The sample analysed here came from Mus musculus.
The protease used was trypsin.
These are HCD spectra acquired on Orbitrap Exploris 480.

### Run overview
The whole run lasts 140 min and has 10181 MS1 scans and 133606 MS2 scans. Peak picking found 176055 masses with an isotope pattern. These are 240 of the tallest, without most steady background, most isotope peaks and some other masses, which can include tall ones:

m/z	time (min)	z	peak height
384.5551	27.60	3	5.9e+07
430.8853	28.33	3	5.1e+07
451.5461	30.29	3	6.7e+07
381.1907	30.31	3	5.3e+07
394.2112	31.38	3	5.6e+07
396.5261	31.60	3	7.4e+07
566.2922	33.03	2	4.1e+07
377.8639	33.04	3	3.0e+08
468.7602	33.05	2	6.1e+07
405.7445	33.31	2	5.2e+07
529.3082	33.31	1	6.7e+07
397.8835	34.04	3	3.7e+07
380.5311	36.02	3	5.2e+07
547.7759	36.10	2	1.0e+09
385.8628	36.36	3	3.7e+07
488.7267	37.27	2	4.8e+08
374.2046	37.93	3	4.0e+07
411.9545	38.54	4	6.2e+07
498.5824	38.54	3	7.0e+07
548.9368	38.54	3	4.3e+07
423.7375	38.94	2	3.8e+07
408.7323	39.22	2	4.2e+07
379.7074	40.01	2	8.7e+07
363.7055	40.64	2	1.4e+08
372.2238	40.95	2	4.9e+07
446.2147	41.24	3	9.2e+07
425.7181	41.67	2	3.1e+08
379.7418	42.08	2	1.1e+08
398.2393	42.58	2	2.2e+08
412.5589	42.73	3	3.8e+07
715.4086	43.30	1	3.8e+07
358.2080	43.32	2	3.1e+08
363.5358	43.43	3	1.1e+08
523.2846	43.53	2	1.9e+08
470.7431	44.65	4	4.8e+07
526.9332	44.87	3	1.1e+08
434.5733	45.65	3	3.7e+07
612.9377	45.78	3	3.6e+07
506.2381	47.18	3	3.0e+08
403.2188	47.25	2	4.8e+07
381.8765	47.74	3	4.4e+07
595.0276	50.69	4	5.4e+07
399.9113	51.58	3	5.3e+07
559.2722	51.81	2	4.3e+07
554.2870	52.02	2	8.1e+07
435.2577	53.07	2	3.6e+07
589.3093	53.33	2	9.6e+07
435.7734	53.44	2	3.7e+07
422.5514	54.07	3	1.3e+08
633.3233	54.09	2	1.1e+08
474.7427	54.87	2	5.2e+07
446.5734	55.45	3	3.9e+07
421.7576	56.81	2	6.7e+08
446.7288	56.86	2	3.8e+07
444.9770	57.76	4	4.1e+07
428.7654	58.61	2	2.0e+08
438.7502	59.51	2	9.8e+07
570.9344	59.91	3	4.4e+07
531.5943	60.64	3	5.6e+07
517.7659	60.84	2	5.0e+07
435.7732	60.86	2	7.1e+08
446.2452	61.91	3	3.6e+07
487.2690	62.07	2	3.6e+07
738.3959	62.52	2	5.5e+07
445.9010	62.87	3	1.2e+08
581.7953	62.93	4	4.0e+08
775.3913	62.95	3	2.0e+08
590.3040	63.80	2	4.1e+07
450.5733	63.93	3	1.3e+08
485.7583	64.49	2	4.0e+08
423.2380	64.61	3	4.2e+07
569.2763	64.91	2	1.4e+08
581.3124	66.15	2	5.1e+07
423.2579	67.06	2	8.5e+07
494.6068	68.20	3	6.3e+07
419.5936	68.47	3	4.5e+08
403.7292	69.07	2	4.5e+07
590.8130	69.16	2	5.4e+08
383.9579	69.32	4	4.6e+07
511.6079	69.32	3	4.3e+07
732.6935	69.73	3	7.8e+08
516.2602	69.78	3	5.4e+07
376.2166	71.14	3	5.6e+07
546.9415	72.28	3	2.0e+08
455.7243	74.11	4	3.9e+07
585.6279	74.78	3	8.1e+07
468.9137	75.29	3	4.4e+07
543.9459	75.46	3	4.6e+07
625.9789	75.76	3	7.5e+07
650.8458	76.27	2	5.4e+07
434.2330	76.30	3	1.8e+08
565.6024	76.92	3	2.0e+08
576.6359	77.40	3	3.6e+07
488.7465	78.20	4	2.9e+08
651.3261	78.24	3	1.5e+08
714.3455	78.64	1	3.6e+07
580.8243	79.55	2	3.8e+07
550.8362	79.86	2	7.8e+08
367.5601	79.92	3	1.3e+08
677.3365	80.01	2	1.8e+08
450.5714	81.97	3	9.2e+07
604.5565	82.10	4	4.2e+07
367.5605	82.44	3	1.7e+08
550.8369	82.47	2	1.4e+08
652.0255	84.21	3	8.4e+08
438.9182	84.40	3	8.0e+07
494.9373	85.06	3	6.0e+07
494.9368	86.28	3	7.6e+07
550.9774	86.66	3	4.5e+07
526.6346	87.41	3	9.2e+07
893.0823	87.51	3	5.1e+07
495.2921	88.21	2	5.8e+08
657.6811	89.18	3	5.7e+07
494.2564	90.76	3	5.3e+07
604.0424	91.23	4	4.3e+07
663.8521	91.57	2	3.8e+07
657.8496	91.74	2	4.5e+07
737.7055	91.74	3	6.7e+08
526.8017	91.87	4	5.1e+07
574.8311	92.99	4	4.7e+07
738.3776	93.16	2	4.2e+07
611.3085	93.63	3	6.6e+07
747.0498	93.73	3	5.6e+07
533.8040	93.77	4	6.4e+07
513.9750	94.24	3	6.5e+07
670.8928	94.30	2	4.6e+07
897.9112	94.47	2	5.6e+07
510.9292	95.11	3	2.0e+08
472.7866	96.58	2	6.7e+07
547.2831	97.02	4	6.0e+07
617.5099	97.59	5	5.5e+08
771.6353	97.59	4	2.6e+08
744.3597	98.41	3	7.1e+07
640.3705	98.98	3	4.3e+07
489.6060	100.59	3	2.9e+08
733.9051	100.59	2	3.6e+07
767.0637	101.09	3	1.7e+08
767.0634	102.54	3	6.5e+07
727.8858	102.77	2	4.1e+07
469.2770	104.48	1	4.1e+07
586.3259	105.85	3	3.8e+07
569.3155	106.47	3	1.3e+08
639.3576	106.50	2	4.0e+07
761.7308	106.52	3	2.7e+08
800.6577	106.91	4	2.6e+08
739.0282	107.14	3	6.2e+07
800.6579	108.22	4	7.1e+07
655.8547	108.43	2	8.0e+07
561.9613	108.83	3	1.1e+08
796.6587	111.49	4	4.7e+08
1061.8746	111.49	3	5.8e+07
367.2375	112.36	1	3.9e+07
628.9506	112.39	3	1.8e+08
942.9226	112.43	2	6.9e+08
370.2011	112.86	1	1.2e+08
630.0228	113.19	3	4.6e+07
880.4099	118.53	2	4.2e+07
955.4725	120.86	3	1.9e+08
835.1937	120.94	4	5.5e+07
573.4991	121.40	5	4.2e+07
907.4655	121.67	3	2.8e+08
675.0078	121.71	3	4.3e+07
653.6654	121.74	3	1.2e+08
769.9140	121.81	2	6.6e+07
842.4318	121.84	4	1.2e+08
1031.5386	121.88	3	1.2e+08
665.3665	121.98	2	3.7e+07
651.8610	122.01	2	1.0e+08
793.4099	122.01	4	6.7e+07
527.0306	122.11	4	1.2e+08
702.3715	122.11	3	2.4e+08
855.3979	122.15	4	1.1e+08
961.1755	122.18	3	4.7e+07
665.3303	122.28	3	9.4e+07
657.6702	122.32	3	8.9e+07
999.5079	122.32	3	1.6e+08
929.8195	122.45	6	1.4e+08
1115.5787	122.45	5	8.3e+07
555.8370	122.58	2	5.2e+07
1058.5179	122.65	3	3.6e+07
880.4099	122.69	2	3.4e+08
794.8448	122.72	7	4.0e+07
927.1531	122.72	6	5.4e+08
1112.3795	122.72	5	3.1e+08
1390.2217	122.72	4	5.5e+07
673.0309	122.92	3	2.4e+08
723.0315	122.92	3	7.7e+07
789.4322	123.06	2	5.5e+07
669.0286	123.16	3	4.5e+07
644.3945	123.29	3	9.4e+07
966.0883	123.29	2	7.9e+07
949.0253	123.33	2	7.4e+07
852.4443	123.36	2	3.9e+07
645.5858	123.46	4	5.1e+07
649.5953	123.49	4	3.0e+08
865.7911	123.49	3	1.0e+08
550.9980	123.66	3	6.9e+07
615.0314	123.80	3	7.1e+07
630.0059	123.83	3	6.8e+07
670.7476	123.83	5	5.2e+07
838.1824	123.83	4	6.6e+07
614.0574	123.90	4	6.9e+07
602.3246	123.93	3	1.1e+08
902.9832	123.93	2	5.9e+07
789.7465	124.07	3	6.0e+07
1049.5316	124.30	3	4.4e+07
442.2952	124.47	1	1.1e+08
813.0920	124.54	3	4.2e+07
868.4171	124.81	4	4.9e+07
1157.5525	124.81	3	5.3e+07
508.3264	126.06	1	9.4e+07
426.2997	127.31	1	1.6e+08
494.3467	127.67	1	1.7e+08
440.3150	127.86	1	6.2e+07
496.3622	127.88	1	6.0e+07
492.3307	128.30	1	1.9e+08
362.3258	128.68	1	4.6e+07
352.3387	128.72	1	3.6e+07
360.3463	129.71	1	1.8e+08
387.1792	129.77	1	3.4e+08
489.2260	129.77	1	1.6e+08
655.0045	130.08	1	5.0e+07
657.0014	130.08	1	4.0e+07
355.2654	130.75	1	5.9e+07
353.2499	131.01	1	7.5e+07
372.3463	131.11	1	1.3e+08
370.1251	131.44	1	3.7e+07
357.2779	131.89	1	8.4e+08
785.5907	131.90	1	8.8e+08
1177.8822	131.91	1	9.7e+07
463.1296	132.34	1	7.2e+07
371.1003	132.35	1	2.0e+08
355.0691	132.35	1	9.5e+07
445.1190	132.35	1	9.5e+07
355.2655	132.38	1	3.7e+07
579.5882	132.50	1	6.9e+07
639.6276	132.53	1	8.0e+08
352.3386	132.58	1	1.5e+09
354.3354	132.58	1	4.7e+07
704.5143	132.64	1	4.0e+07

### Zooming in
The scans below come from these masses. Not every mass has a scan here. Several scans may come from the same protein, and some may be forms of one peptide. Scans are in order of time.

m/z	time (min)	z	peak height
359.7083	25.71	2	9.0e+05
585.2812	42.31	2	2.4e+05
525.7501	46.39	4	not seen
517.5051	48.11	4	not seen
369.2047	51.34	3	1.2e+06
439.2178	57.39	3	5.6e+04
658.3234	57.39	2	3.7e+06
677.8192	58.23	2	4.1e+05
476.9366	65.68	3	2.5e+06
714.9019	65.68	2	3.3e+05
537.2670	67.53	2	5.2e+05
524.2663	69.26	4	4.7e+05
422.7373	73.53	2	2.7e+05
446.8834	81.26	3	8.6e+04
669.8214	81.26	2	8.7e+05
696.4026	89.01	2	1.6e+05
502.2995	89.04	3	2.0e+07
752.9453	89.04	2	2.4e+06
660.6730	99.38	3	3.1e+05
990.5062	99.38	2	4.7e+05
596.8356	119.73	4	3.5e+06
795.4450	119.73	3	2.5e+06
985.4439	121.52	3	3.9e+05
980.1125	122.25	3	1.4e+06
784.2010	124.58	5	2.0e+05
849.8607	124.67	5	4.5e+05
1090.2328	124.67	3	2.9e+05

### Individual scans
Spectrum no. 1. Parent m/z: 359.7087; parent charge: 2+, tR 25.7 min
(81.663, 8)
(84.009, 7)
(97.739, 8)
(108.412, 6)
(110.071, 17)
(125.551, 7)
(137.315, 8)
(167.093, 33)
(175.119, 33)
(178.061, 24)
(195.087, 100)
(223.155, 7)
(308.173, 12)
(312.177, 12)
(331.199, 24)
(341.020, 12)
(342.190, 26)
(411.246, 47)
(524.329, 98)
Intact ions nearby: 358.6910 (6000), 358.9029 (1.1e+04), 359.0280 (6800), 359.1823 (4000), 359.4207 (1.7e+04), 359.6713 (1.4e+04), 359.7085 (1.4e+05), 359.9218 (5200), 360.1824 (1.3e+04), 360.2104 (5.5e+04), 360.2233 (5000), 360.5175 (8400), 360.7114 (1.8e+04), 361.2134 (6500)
Marked peaks: no ion series assigned
Top hit: no peptide assigned

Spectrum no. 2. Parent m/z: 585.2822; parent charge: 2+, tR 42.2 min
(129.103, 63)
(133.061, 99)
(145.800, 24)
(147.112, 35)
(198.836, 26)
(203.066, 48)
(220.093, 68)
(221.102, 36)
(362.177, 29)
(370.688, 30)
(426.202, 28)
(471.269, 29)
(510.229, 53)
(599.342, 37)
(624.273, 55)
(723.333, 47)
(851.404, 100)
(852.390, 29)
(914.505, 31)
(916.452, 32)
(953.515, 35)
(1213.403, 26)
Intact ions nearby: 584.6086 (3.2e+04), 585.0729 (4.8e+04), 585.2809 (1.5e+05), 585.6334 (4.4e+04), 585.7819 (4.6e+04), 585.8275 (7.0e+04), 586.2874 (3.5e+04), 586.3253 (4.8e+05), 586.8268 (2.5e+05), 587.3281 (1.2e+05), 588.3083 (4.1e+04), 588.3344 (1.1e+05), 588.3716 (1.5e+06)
Marked peaks:
y1: 133.06
y2: 220.09
b5: 510.23
b6: 624.27
b7: 723.33
b7²⁺: 362.18
b8: 851.40
b8²⁺: 426.20
y2-NH3: 203.07
Top hit: GDSHLNVQVSN
Assignment confidence: 0.99
Competing matches: nothing close

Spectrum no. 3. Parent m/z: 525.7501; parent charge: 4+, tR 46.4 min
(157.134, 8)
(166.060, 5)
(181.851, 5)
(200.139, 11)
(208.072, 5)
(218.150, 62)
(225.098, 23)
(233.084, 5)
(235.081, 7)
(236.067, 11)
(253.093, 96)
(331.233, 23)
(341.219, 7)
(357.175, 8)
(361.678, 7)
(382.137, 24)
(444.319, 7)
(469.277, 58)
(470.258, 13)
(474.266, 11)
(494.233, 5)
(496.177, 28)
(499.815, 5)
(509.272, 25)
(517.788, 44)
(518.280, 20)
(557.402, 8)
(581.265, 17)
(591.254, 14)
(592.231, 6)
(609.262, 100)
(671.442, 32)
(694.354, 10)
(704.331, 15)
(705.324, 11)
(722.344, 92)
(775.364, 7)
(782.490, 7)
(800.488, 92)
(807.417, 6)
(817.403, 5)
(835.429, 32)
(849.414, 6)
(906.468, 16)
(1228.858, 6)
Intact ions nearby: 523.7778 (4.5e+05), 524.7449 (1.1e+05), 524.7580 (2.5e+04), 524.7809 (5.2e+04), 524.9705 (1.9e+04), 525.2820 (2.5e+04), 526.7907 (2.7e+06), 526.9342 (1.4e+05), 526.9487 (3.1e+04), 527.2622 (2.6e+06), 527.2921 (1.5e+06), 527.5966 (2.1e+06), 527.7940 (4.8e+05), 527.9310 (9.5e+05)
Marked peaks:
b2: 253.09
b3: 382.14
b4: 496.18
b5: 609.26
b6: 722.34
b6²⁺: 361.68
b7: 835.43
b8: 906.47
b9²⁺: 517.79
b2-H2O: 235.08
b5-H2O: 591.25
b5-NH3: 592.23
b6-H2O: 704.33
b6-NH3: 705.32
b9-NH3²⁺: 509.27
a2: 225.10
a5: 581.27
a6: 694.35
int(AK): 200.14
int(NII): 341.22
int(ENI): 357.18
int(ENII): 470.26
int(HENI): 494.23
Top hit: DHENIIIAKMDSTANEVEA
Assignment confidence: 0.90
Competing matches: nothing close

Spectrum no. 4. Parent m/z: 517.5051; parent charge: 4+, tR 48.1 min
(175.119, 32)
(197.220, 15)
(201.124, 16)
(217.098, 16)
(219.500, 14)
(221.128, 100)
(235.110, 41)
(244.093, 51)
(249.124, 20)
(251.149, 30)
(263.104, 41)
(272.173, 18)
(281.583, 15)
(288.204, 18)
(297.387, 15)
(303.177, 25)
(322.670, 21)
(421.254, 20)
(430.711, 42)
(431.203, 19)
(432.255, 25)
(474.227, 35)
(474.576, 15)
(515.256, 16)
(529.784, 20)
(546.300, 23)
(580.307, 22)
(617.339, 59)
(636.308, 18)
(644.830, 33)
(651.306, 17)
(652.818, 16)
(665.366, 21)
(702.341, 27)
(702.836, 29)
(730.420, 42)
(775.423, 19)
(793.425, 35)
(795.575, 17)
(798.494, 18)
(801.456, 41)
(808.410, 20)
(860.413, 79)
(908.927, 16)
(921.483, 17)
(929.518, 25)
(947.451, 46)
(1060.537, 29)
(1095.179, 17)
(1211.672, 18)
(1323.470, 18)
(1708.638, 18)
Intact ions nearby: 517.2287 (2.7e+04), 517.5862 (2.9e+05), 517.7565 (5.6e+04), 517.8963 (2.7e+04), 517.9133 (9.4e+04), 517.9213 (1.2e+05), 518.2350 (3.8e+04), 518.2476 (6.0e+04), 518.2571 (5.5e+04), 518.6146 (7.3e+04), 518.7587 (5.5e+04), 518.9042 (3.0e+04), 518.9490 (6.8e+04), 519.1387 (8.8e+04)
Marked peaks:
y1: 175.12
y3: 432.26
y5²⁺: 322.67
y7: 860.41
y7²⁺: 430.71
y16²⁺: 908.93
b2: 251.15
b4: 421.25
b6: 651.31
Top hit: HLAVDDAELKDSEPDEKR
Assignment confidence: 0.90
Competing matches: nothing close
Apparently also in the isolation window: FDETEQALANERK, 3+, precursor 517.59. Ions: b2 263.10, y4 546.30, y5 617.34, y6 730.42, y7 801.46, y8 929.52

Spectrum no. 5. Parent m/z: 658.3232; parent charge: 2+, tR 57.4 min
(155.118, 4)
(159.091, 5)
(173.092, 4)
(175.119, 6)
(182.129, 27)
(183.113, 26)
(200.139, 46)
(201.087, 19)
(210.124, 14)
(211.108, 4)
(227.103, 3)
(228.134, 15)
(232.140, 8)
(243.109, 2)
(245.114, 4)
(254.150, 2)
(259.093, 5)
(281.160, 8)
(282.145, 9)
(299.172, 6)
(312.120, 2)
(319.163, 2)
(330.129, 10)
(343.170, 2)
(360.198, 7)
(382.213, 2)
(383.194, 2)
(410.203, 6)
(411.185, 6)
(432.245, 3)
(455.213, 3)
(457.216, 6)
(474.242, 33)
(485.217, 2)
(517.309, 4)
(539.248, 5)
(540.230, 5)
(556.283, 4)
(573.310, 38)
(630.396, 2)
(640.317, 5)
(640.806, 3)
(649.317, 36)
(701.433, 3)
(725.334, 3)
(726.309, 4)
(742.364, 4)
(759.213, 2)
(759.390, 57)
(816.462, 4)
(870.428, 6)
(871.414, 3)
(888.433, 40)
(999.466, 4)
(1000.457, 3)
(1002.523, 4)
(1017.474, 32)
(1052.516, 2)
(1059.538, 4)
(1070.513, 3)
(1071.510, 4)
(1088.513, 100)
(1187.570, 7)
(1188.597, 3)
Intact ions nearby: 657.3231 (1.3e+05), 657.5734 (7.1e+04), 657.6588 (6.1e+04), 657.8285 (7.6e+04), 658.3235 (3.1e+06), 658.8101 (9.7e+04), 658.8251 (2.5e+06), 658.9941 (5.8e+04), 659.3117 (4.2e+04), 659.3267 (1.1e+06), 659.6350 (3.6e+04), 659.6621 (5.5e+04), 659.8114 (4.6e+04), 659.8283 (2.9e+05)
Marked peaks:
y1: 175.12
y2: 232.14
y3: 360.20
y4: 474.24
y5: 573.31
y6: 759.39
y7: 888.43
y8: 1017.47
y9: 1088.51
y10: 1187.57
b2: 228.13
b3: 299.17
y3-NH3: 343.17
y4-NH3: 457.22
y5-NH3: 556.28
y6-NH3: 742.36
y7-H2O: 870.43
y8-H2O: 999.47
y8-NH3: 1000.46
b2-H2O: 210.12
b2-NH3: 211.11
b3-H2O: 281.16
b3-NH3: 282.15
b4-H2O: 410.20
b4-NH3: 411.19
b5-H2O: 539.25
b5-NH3: 540.23
b6-NH3: 726.31
a2: 200.14
prec-H2O²⁺: 649.32
int(AE-CO): 173.09
int(AE): 201.09
int(NQ): 243.11
int(EE): 259.09
int(AEE-H2O): 312.12
int(AEE): 330.13
W immonium: 159.09
Top hit: QVAEEWVNQGR
Assignment confidence: 0.99
Competing matches: nothing close

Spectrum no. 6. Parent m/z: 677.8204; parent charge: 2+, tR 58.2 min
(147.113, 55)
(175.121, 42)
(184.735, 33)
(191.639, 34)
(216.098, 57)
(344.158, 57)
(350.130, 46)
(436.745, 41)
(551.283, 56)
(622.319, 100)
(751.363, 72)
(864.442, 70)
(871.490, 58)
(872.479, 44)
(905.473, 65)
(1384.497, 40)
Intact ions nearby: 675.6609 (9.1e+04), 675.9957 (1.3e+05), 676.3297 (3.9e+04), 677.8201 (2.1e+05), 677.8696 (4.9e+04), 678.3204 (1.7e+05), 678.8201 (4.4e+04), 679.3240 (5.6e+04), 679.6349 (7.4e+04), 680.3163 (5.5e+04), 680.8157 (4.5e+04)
Marked peaks:
y1: 147.11
y4: 551.28
y5: 622.32
y6: 751.36
y7: 864.44
b2: 216.10
b3: 344.16
Top hit: TNQM[Oxidation]LEAFEQK
Assignment confidence: 0.99
Competing matches: nothing close

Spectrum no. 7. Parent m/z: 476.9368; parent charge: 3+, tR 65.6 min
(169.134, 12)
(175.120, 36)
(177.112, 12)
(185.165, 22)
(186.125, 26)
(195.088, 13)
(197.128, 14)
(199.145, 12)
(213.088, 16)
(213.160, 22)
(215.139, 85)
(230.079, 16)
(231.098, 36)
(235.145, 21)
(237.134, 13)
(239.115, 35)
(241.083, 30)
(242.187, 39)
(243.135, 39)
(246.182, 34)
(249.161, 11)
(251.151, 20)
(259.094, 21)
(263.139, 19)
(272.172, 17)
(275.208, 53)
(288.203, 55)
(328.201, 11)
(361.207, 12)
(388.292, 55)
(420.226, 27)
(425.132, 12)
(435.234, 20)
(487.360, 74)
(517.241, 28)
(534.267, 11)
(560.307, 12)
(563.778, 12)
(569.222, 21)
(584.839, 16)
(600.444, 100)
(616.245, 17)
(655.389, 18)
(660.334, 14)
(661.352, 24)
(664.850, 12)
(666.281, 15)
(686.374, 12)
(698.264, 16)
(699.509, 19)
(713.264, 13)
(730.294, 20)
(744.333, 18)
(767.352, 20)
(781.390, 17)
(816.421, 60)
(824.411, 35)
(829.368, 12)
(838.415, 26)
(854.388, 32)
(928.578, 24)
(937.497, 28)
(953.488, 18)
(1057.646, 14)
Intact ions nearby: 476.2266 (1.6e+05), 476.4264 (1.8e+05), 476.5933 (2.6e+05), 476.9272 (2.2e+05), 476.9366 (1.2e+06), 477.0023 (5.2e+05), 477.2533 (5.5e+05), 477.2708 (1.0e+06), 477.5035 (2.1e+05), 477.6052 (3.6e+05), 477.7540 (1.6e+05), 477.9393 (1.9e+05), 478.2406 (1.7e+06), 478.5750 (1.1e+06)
Marked peaks:
y2: 275.21
y3: 388.29
y4: 487.36
y5: 600.44
y6: 699.51
y8: 928.58
y9: 1057.65
b2: 243.14
b5: 616.25
b6: 730.29
b7: 829.37
y10-H2O²⁺: 584.84
b6-NH3: 713.26
a2: 215.14
Top hit: LEEEDNVLVLKK
Assignment confidence: 0.99
Competing matches: nothing close

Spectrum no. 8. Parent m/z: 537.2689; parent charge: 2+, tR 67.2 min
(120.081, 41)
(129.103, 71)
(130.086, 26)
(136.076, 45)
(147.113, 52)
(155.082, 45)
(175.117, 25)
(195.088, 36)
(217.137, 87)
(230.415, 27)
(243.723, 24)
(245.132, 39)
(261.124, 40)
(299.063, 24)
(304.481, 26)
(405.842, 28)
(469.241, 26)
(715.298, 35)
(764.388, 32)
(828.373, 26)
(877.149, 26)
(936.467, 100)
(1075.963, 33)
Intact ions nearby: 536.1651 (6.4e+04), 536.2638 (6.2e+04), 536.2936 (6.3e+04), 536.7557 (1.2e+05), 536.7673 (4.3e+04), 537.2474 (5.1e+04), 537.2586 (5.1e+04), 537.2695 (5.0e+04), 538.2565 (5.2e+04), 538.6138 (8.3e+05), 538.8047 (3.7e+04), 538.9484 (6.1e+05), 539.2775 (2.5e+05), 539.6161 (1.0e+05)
Marked peaks: no ion series assigned
Top hit: none found

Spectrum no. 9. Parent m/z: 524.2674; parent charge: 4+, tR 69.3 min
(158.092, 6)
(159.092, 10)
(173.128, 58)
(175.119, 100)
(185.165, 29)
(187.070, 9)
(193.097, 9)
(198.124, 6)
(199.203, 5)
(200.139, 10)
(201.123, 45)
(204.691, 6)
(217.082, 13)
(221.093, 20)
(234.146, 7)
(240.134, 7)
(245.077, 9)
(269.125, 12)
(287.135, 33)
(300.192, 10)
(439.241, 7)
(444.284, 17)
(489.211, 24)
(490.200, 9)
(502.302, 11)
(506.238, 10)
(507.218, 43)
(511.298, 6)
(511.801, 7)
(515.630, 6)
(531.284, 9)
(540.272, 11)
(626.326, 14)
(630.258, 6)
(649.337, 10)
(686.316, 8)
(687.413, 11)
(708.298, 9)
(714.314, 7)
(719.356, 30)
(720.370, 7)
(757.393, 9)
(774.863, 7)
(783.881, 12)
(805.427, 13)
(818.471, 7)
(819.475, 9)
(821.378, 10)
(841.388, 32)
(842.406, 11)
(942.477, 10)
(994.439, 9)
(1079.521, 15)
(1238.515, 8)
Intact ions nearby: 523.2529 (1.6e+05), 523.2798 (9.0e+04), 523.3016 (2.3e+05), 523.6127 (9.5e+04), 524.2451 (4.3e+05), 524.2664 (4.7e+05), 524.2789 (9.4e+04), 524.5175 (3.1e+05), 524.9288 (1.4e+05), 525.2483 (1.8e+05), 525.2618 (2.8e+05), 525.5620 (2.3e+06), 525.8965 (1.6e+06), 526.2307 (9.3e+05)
Marked peaks:
y2: 234.15
y4: 444.28
y10²⁺: 511.30
y12²⁺: 626.33
y14²⁺: 719.36
y15²⁺: 783.88
y16²⁺: 841.39
b2: 201.12
b3: 300.19
a2: 173.13
y10²⁺ 13C: 511.80
Top hit: SLVIDEGEDDLGRGGHPLSK
Assignment confidence: 0.90
Competing matches: nothing close

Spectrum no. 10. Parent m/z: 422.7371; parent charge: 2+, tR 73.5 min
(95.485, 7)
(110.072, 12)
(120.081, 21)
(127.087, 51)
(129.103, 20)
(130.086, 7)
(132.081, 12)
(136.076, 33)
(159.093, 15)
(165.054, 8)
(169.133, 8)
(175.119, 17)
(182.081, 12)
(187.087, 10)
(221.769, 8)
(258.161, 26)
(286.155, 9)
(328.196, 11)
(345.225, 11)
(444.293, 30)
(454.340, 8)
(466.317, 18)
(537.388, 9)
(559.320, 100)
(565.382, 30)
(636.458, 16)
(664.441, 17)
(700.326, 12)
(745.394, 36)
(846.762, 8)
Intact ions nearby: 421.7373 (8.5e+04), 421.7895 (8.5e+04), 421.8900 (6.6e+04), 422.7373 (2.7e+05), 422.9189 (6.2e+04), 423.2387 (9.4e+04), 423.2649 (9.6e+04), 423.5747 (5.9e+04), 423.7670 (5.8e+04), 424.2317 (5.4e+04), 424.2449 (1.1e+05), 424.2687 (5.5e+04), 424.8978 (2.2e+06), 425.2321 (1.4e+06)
Marked peaks:
y1: 175.12
y3: 345.23
y4: 444.29
y5: 559.32
y6: 745.39
b2: 286.16
y3-NH3: 328.20
a2: 258.16
W immonium: 159.09
Top hit: VWDVIGR
Assignment confidence: 0.99
Competing matches: nothing close

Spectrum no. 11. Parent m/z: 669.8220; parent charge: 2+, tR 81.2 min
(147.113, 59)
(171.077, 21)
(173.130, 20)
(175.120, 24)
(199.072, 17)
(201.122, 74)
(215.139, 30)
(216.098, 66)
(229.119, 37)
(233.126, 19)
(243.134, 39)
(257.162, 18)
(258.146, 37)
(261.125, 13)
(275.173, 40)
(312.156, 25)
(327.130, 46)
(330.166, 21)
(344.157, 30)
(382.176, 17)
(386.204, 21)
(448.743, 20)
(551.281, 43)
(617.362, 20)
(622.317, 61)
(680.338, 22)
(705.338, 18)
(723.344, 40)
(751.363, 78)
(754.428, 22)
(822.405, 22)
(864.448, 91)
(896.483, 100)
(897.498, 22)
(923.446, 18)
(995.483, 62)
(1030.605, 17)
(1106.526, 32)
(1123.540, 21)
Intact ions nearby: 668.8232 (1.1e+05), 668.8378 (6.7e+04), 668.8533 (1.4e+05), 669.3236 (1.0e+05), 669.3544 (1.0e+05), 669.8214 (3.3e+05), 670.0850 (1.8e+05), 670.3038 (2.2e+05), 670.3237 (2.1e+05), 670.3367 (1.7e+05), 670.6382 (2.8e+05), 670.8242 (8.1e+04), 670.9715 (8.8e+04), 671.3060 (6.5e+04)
Against scan 6, the neutral mass is about 16.00 Da lighter. Shared peaks include scan 6's b2, b3, y1, y4, y5, y6 and y7.
Marked peaks:
y1: 147.11
y2: 275.17
y4: 551.28
y5: 622.32
y6: 751.36
y7: 864.45
y8: 995.48
y9: 1123.54
b2: 216.10
b3: 344.16
y2-H2O: 257.16
y2-NH3: 258.15
y3-H2O: 386.20
y9-NH3: 1106.53
b2-NH3: 199.07
b3-NH3: 327.13
int(LE-CO): 215.14
int(LE): 243.13
Top hit: TNQMLEAFEQK
Assignment confidence: 0.99
Competing matches: nothing close

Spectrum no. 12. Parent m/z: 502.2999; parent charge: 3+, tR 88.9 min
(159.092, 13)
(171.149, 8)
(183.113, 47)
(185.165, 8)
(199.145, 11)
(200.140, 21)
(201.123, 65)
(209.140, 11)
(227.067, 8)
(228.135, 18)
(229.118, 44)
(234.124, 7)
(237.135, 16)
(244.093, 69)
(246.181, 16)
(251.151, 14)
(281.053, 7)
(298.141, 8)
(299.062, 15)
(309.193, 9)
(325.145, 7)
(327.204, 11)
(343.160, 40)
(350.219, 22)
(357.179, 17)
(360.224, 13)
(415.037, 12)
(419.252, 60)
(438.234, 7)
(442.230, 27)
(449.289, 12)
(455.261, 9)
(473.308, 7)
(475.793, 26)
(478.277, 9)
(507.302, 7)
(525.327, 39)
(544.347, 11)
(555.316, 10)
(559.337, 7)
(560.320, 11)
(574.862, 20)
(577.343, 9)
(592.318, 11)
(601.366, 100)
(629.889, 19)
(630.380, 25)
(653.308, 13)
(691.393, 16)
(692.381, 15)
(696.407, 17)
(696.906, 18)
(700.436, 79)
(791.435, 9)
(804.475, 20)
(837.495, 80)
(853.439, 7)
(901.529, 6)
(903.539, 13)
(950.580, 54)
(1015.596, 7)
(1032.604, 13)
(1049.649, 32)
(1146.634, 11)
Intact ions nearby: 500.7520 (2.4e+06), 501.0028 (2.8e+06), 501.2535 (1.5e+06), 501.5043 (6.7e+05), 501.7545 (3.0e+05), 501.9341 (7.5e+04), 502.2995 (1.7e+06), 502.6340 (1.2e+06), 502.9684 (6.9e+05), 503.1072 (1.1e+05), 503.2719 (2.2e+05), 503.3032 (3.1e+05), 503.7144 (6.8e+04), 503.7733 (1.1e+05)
Marked peaks:
y2: 246.18
y3: 360.22
y4: 473.31
y5: 544.35
y6: 601.37
y7: 700.44
y8: 837.50
y8²⁺: 419.25
y9: 950.58
y9²⁺: 475.79
y10: 1049.65
y10²⁺: 525.33
y11²⁺: 574.86
y13²⁺: 696.41
b2: 229.12
b3: 357.18
b5: 555.32
y12-NH3²⁺: 630.38
b4-H2O: 438.23
a2: 201.12
int(VV-CO): 171.15
int(VV): 199.15
int(QV-CO): 200.14
int(HV-CO): 209.14
int(QV): 228.14
int(HV): 237.14
int(DQ): 244.09
int(IH): 251.15
int(QVV): 327.20
int(DQV): 343.16
int(VIH): 350.22
int(DQVV): 442.23
int(VVIH): 449.29
y13²⁺ 13C: 696.91
Top hit: LDQVVIHVGALNVK
Assignment confidence: 0.99
Competing matches: nothing close

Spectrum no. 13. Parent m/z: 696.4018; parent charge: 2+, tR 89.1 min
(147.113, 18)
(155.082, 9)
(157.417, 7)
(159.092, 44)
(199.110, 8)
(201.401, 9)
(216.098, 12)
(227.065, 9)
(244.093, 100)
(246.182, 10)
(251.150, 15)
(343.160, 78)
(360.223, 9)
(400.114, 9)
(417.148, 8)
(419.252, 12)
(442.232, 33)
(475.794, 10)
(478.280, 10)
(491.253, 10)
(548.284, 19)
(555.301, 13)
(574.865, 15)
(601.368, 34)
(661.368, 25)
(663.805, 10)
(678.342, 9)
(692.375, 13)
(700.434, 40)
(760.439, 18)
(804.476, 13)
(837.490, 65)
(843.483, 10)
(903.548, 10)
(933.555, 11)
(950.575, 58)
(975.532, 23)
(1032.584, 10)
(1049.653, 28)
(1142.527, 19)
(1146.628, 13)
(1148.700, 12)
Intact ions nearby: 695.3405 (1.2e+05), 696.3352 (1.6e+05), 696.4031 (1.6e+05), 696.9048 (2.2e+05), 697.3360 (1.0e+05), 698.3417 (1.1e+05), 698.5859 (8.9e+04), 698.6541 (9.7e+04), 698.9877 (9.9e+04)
Against scan 12, this peptide measures about 113.09 Da lighter. Recurring here: scan 12's y6, y7, y8, y8²⁺, y9, y9²⁺, y10 and y11²⁺. Moved by the same mass: that scan's b3 to 244.09 (b2 here), b5 to 442.23 (b4 here).
Marked peaks:
y1: 147.11
y2: 246.18
y3: 360.22
y6: 601.37
y7: 700.43
y8: 837.49
y8²⁺: 419.25
y9: 950.58
y9²⁺: 475.79
y10: 1049.65
y11: 1148.70
y11²⁺: 574.87
b2: 244.09
b3: 343.16
b4: 442.23
b6: 692.38
b10: 1032.58
b11: 1146.63
y9-NH3: 933.56
b2-NH3: 227.07
a2: 216.10
int(IH): 251.15
Top hit: DQVVIHVGALNVK
Assignment confidence: 0.99
Competing matches: nothing close

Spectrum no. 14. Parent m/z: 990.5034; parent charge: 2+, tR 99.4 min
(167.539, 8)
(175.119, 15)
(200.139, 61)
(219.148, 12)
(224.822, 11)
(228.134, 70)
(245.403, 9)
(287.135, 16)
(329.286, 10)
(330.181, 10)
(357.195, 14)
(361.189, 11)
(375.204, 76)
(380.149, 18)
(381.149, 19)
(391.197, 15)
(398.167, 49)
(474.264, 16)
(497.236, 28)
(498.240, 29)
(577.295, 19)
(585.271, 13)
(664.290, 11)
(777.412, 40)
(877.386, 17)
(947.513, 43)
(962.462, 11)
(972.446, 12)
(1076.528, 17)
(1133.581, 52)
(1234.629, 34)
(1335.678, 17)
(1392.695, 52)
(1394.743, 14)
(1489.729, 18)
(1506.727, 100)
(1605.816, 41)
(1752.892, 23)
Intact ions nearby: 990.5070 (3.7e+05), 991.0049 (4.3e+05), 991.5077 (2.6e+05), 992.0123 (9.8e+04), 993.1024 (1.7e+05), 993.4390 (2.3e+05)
Marked peaks:
y1: 175.12
y3: 391.20
y5: 577.30
y7: 777.41
y9: 947.51
y11: 1133.58
y12: 1234.63
y13: 1335.68
y14: 1392.70
y15: 1506.73
y16: 1605.82
y17: 1752.89
b2: 228.13
b3: 375.20
y2-NH3: 287.14
y15-NH3: 1489.73
b3-H2O: 357.20
a2: 200.14
int(FVN): 361.19
Top hit: NIFVNGTTGEGLSLSVSER
Assignment confidence: 0.99
Competing matches: nothing close

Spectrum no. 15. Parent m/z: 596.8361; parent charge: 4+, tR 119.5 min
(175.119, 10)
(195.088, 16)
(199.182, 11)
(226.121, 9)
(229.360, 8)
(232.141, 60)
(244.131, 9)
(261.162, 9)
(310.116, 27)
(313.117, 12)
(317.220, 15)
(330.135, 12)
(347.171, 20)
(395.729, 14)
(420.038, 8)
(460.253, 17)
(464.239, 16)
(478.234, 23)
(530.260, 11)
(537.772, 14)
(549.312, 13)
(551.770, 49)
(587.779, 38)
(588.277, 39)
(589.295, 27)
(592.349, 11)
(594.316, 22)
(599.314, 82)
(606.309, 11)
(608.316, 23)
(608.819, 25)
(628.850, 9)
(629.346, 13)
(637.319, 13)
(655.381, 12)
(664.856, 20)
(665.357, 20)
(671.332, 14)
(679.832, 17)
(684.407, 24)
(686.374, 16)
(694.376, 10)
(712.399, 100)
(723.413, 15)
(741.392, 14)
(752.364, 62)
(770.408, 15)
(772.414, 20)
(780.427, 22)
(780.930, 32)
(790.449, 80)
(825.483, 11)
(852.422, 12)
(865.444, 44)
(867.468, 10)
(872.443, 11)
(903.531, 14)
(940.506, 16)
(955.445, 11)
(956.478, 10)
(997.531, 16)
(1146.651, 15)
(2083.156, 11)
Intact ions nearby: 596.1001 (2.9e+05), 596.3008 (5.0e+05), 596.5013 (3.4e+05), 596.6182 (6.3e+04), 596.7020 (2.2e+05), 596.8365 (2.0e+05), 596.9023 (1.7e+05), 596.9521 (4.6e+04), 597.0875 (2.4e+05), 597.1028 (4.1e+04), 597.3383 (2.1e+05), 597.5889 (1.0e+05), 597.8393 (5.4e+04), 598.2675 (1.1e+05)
Marked peaks:
y3: 317.22
y5: 592.35
y7: 790.45
y7²⁺: 395.73
y8: 903.53
y10: 1146.65
y14²⁺: 780.43
b5: 599.31
b6: 712.40
b7: 825.48
b8: 940.51
b9: 997.53
b13²⁺: 741.39
y11-H2O²⁺: 628.85
y11-NH3²⁺: 629.35
a6: 684.41
y14²⁺ 13C: 780.93
Top hit: IRAEELLDGIQDKIPTFQGLK
Assignment confidence: 0.99
Competing matches: nothing close
Apparently also in the isolation window: VDDKVNFHFILFNNVDGHLYELDGR, 5+, precursor 596.10. Ions: y1 175.12, y2 232.14, y4 460.25, y5 589.30, b6 671.33, y7 865.44

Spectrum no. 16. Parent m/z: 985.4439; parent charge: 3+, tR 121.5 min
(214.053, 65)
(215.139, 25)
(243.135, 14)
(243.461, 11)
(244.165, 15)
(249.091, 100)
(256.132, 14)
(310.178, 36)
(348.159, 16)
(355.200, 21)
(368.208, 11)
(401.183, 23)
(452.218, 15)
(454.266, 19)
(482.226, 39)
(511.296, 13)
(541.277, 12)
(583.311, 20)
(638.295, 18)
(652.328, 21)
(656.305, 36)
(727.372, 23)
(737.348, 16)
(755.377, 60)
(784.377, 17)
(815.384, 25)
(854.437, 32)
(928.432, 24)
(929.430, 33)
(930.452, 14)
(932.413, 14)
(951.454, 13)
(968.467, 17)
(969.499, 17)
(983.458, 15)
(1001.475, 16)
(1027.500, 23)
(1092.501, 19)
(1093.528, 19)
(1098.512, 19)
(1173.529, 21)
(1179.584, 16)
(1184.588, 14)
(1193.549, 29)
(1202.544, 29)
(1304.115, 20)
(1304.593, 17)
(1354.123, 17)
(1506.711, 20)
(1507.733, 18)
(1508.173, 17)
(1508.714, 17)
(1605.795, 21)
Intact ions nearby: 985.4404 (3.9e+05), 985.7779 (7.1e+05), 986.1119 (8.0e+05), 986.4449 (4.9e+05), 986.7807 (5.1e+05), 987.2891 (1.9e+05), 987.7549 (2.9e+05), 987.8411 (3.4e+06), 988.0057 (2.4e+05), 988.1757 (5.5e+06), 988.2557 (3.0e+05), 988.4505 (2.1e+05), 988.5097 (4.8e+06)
Marked peaks:
y2: 310.18
y4: 482.23
y6: 652.33
y7: 815.38
y8: 929.43
y9: 1092.50
y10: 1193.55
y13: 1506.71
y14: 1605.80
y20²⁺: 1173.53
b2: 249.09
b3: 348.16
Top hit: TM[Oxidation]VGFGPEDDHFVAELTYNYGIGDYK
Assignment confidence: 0.90
Competing matches: nothing close

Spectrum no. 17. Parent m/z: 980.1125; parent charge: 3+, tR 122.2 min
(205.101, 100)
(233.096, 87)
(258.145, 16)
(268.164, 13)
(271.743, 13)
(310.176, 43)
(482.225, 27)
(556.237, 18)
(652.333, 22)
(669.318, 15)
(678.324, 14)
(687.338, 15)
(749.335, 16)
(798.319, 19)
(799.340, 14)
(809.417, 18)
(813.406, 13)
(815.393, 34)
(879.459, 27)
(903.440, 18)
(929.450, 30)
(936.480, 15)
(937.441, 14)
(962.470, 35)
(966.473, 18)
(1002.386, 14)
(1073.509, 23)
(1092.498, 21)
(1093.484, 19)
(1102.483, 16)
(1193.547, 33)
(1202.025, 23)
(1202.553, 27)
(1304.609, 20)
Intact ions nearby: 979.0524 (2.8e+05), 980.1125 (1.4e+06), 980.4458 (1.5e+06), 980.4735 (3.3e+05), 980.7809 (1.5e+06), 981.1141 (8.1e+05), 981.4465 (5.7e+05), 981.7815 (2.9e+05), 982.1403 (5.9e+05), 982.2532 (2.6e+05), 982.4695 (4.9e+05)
Relative to scan 16, this peptide measures about 15.99 Da lighter. The peaks in common include that scan's y2, y4, y6, y7, y9 and y10. Shifted by that mass: scan 16's b2 to 233.10.
Marked peaks:
y2: 310.18
y4: 482.23
y6: 652.33
y7: 815.39
y9: 1092.50
y10: 1193.55
b2: 233.10
a2: 205.10
Top hit: TMVGFGPEDDHFVAELTYNYGIGDYK
Assignment confidence: 0.90
Competing matches: nothing close

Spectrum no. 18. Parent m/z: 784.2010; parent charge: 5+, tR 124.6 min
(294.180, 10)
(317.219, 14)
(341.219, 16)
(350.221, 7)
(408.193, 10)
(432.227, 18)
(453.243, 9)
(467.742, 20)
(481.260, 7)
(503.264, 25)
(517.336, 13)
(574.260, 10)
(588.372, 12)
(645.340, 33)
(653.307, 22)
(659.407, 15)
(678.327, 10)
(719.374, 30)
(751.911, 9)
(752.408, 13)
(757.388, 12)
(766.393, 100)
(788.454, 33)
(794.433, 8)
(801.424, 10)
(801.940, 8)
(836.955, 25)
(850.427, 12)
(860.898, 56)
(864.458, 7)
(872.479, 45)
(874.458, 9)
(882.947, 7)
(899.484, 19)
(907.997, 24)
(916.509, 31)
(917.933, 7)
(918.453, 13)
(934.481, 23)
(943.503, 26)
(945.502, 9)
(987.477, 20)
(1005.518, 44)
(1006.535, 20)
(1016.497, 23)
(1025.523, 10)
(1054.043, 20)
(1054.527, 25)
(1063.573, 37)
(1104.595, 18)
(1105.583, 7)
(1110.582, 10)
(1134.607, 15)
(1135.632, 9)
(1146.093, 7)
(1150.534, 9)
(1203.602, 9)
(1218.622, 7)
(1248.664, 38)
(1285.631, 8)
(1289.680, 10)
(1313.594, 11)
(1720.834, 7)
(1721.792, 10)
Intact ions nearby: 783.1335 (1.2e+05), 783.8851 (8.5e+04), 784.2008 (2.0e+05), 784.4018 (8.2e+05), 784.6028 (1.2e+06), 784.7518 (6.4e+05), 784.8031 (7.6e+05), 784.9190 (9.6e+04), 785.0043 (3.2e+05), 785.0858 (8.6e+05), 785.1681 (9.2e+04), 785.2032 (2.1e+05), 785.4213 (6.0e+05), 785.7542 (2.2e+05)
Marked peaks:
y7: 719.37
y8: 850.43
y9: 987.48
y10: 1150.53
y11: 1313.59
y14²⁺: 860.90
y14³⁺: 574.26
y17²⁺: 1016.50
b7: 757.39
b13²⁺: 751.91
b14²⁺: 801.42
b15²⁺: 836.96
b16²⁺: 872.48
b17²⁺: 908.00
b18²⁺: 943.50
b17-NH3²⁺: 899.48
int(PFY): 408.19
b13²⁺ 13C: 752.41
Top hit: SQNKDALISFLREVAAAAPTLPFYYYHMPSMTGVK
Assignment confidence: 0.90
Competing matches: nothing close
Apparently also in the isolation window: HLVMGDIPAAVNAFQEAASLLGK, 3+, precursor 784.75. Ions: y3 317.22, b3 350.22, b4 481.26, y5 517.34, y6 588.37, b6 653.31, y7 659.41, b7 766.39, y8 788.45, y9 916.51, b9 934.48, b10 1005.52, y10 1063.57, b11 1104.60, y12 1248.66

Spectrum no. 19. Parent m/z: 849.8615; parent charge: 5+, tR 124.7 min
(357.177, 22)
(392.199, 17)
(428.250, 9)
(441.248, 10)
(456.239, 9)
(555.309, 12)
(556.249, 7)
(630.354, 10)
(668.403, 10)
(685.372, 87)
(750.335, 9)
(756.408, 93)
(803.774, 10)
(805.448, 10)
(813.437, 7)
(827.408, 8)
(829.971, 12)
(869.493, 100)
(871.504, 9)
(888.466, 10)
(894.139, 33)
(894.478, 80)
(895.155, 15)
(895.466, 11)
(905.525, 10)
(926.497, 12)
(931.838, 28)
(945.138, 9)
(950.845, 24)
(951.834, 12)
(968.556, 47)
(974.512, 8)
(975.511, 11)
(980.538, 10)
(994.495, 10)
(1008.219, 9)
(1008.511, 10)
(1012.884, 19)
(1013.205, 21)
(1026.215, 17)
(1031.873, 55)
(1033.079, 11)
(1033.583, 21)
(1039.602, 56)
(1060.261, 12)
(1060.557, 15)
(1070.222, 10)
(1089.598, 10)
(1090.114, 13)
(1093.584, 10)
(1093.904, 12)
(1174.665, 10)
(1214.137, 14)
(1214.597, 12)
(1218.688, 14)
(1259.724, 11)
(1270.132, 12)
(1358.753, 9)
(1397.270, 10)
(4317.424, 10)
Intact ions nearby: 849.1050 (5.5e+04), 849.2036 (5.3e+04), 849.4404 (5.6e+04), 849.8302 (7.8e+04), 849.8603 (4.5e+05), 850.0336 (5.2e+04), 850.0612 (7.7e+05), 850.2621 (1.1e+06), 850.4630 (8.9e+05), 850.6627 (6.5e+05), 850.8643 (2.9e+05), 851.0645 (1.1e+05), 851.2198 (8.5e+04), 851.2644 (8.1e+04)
Marked peaks:
y3: 441.25
y5: 685.37
y6: 756.41
y7: 869.49
y8: 968.56
y9: 1039.60
b3: 357.18
b4: 456.24
b5: 555.31
b6: 668.40
b7: 805.45
b12: 1259.72
b12²⁺: 630.35
b13: 1358.75
b18²⁺: 980.54
b22³⁺: 803.77
b25³⁺: 894.14
b26²⁺: 1397.27
b26³⁺: 931.84
b27³⁺: 950.85
b28³⁺: 974.51
b30³⁺: 1031.87
a4: 428.25
int(PFF): 392.20
b25³⁺ 13C: 894.48
Top hit: LDQVVIHVGALNVKESQELAQHAAEIGADGIAVIAPFFFK
Assignment confidence: 0.99
Competing matches: nothing close

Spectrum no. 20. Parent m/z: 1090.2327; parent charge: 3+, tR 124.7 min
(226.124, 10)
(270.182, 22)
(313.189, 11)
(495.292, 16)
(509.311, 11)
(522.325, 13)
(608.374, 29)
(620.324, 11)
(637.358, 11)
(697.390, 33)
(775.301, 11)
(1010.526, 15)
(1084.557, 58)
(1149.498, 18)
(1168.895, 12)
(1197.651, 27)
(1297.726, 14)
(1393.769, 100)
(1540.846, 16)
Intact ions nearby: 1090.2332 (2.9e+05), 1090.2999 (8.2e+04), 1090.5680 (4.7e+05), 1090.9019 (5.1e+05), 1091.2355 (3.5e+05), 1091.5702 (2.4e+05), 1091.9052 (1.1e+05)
Marked peaks:
y4: 522.33
y5: 637.36
y9: 1084.56
y10: 1197.65
y12: 1393.77
y12²⁺: 697.39
y13: 1540.85
b3: 270.18
y5-NH3: 620.32
y8-NH3: 1010.53
b6-H2O: 495.29
b7-H2O: 608.37
Top hit: GLVAATITPM[Oxidation]TENGEINFPVIGQYVDYLVK
Assignment confidence: 0.60
Competing matches: nothing close

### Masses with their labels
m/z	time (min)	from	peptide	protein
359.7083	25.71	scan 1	unassigned	-
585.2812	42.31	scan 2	GDSHLNVQVSN	Mtdh
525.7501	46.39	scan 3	DHENIIIAKMDSTANEVEA	P4hb
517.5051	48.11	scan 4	HLAVDDAELKDSEPDEKR	a variant or close relative of Znf638
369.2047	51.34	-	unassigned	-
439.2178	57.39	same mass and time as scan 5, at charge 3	QVAEEWVNQGR	Npl
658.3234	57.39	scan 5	QVAEEWVNQGR	Npl
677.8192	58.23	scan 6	TNQM[Oxidation]LEAFEQK	Npl
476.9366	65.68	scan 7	LEEEDNVLVLKK	P4hb
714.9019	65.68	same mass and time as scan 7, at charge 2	LEEEDNVLVLKK	P4hb
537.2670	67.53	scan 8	unassigned	-
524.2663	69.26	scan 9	SLVIDEGEDDLGRGGHPLSK	Ccs
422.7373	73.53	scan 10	VWDVIGR	Ccs
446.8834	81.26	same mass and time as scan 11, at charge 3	TNQMLEAFEQK	Npl
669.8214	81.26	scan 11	TNQMLEAFEQK	Npl
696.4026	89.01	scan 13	DQVVIHVGALNVK	Npl
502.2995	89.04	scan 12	LDQVVIHVGALNVK	Npl
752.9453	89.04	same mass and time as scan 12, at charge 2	LDQVVIHVGALNVK	Npl
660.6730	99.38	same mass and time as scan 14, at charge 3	NIFVNGTTGEGLSLSVSER	Npl
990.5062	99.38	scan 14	NIFVNGTTGEGLSLSVSER	Npl
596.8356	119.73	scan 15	IRAEELLDGIQDKIPTFQGLK	Npl
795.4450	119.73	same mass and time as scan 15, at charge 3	IRAEELLDGIQDKIPTFQGLK	Npl
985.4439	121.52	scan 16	TM[Oxidation]VGFGPEDDHFVAELTYNYGIGDYK	Glod4
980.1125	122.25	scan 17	TMVGFGPEDDHFVAELTYNYGIGDYK	Glod4
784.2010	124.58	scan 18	SQNKDALISFLREVAAAAPTLPFYYYHMPSMTGVK	Npl
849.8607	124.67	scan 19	LDQVVIHVGALNVKESQELAQHAAEIGADGIAVIAPFFFK	Npl
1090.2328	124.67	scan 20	GLVAATITPM[Oxidation]TENGEINFPVIGQYVDYLVK (uncertain)	Npl, if the peptide is right

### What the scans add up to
- Scans 3 and 7: 2 peptides of Protein disulfide-isomerase (P4hb, P09103). These scans cover residues 22-33 and 418-436 of its 509 residues.
- Scans 5, 6, 11, 12, 13, 14, 15, 18 and 19: 8 peptides of N-acetylneuraminate lyase (Npl, Q9DCJ9). These scans cover residues 45-63, 65-75, 78-173 and 227-237 of its 320 residues. Scan 20 may belong here too.
- Scans 9 and 10: 2 peptides of Copper chaperone for superoxide dismutase (Ccs, Q9WU84). These scans cover residues 190-216 of its 274 residues.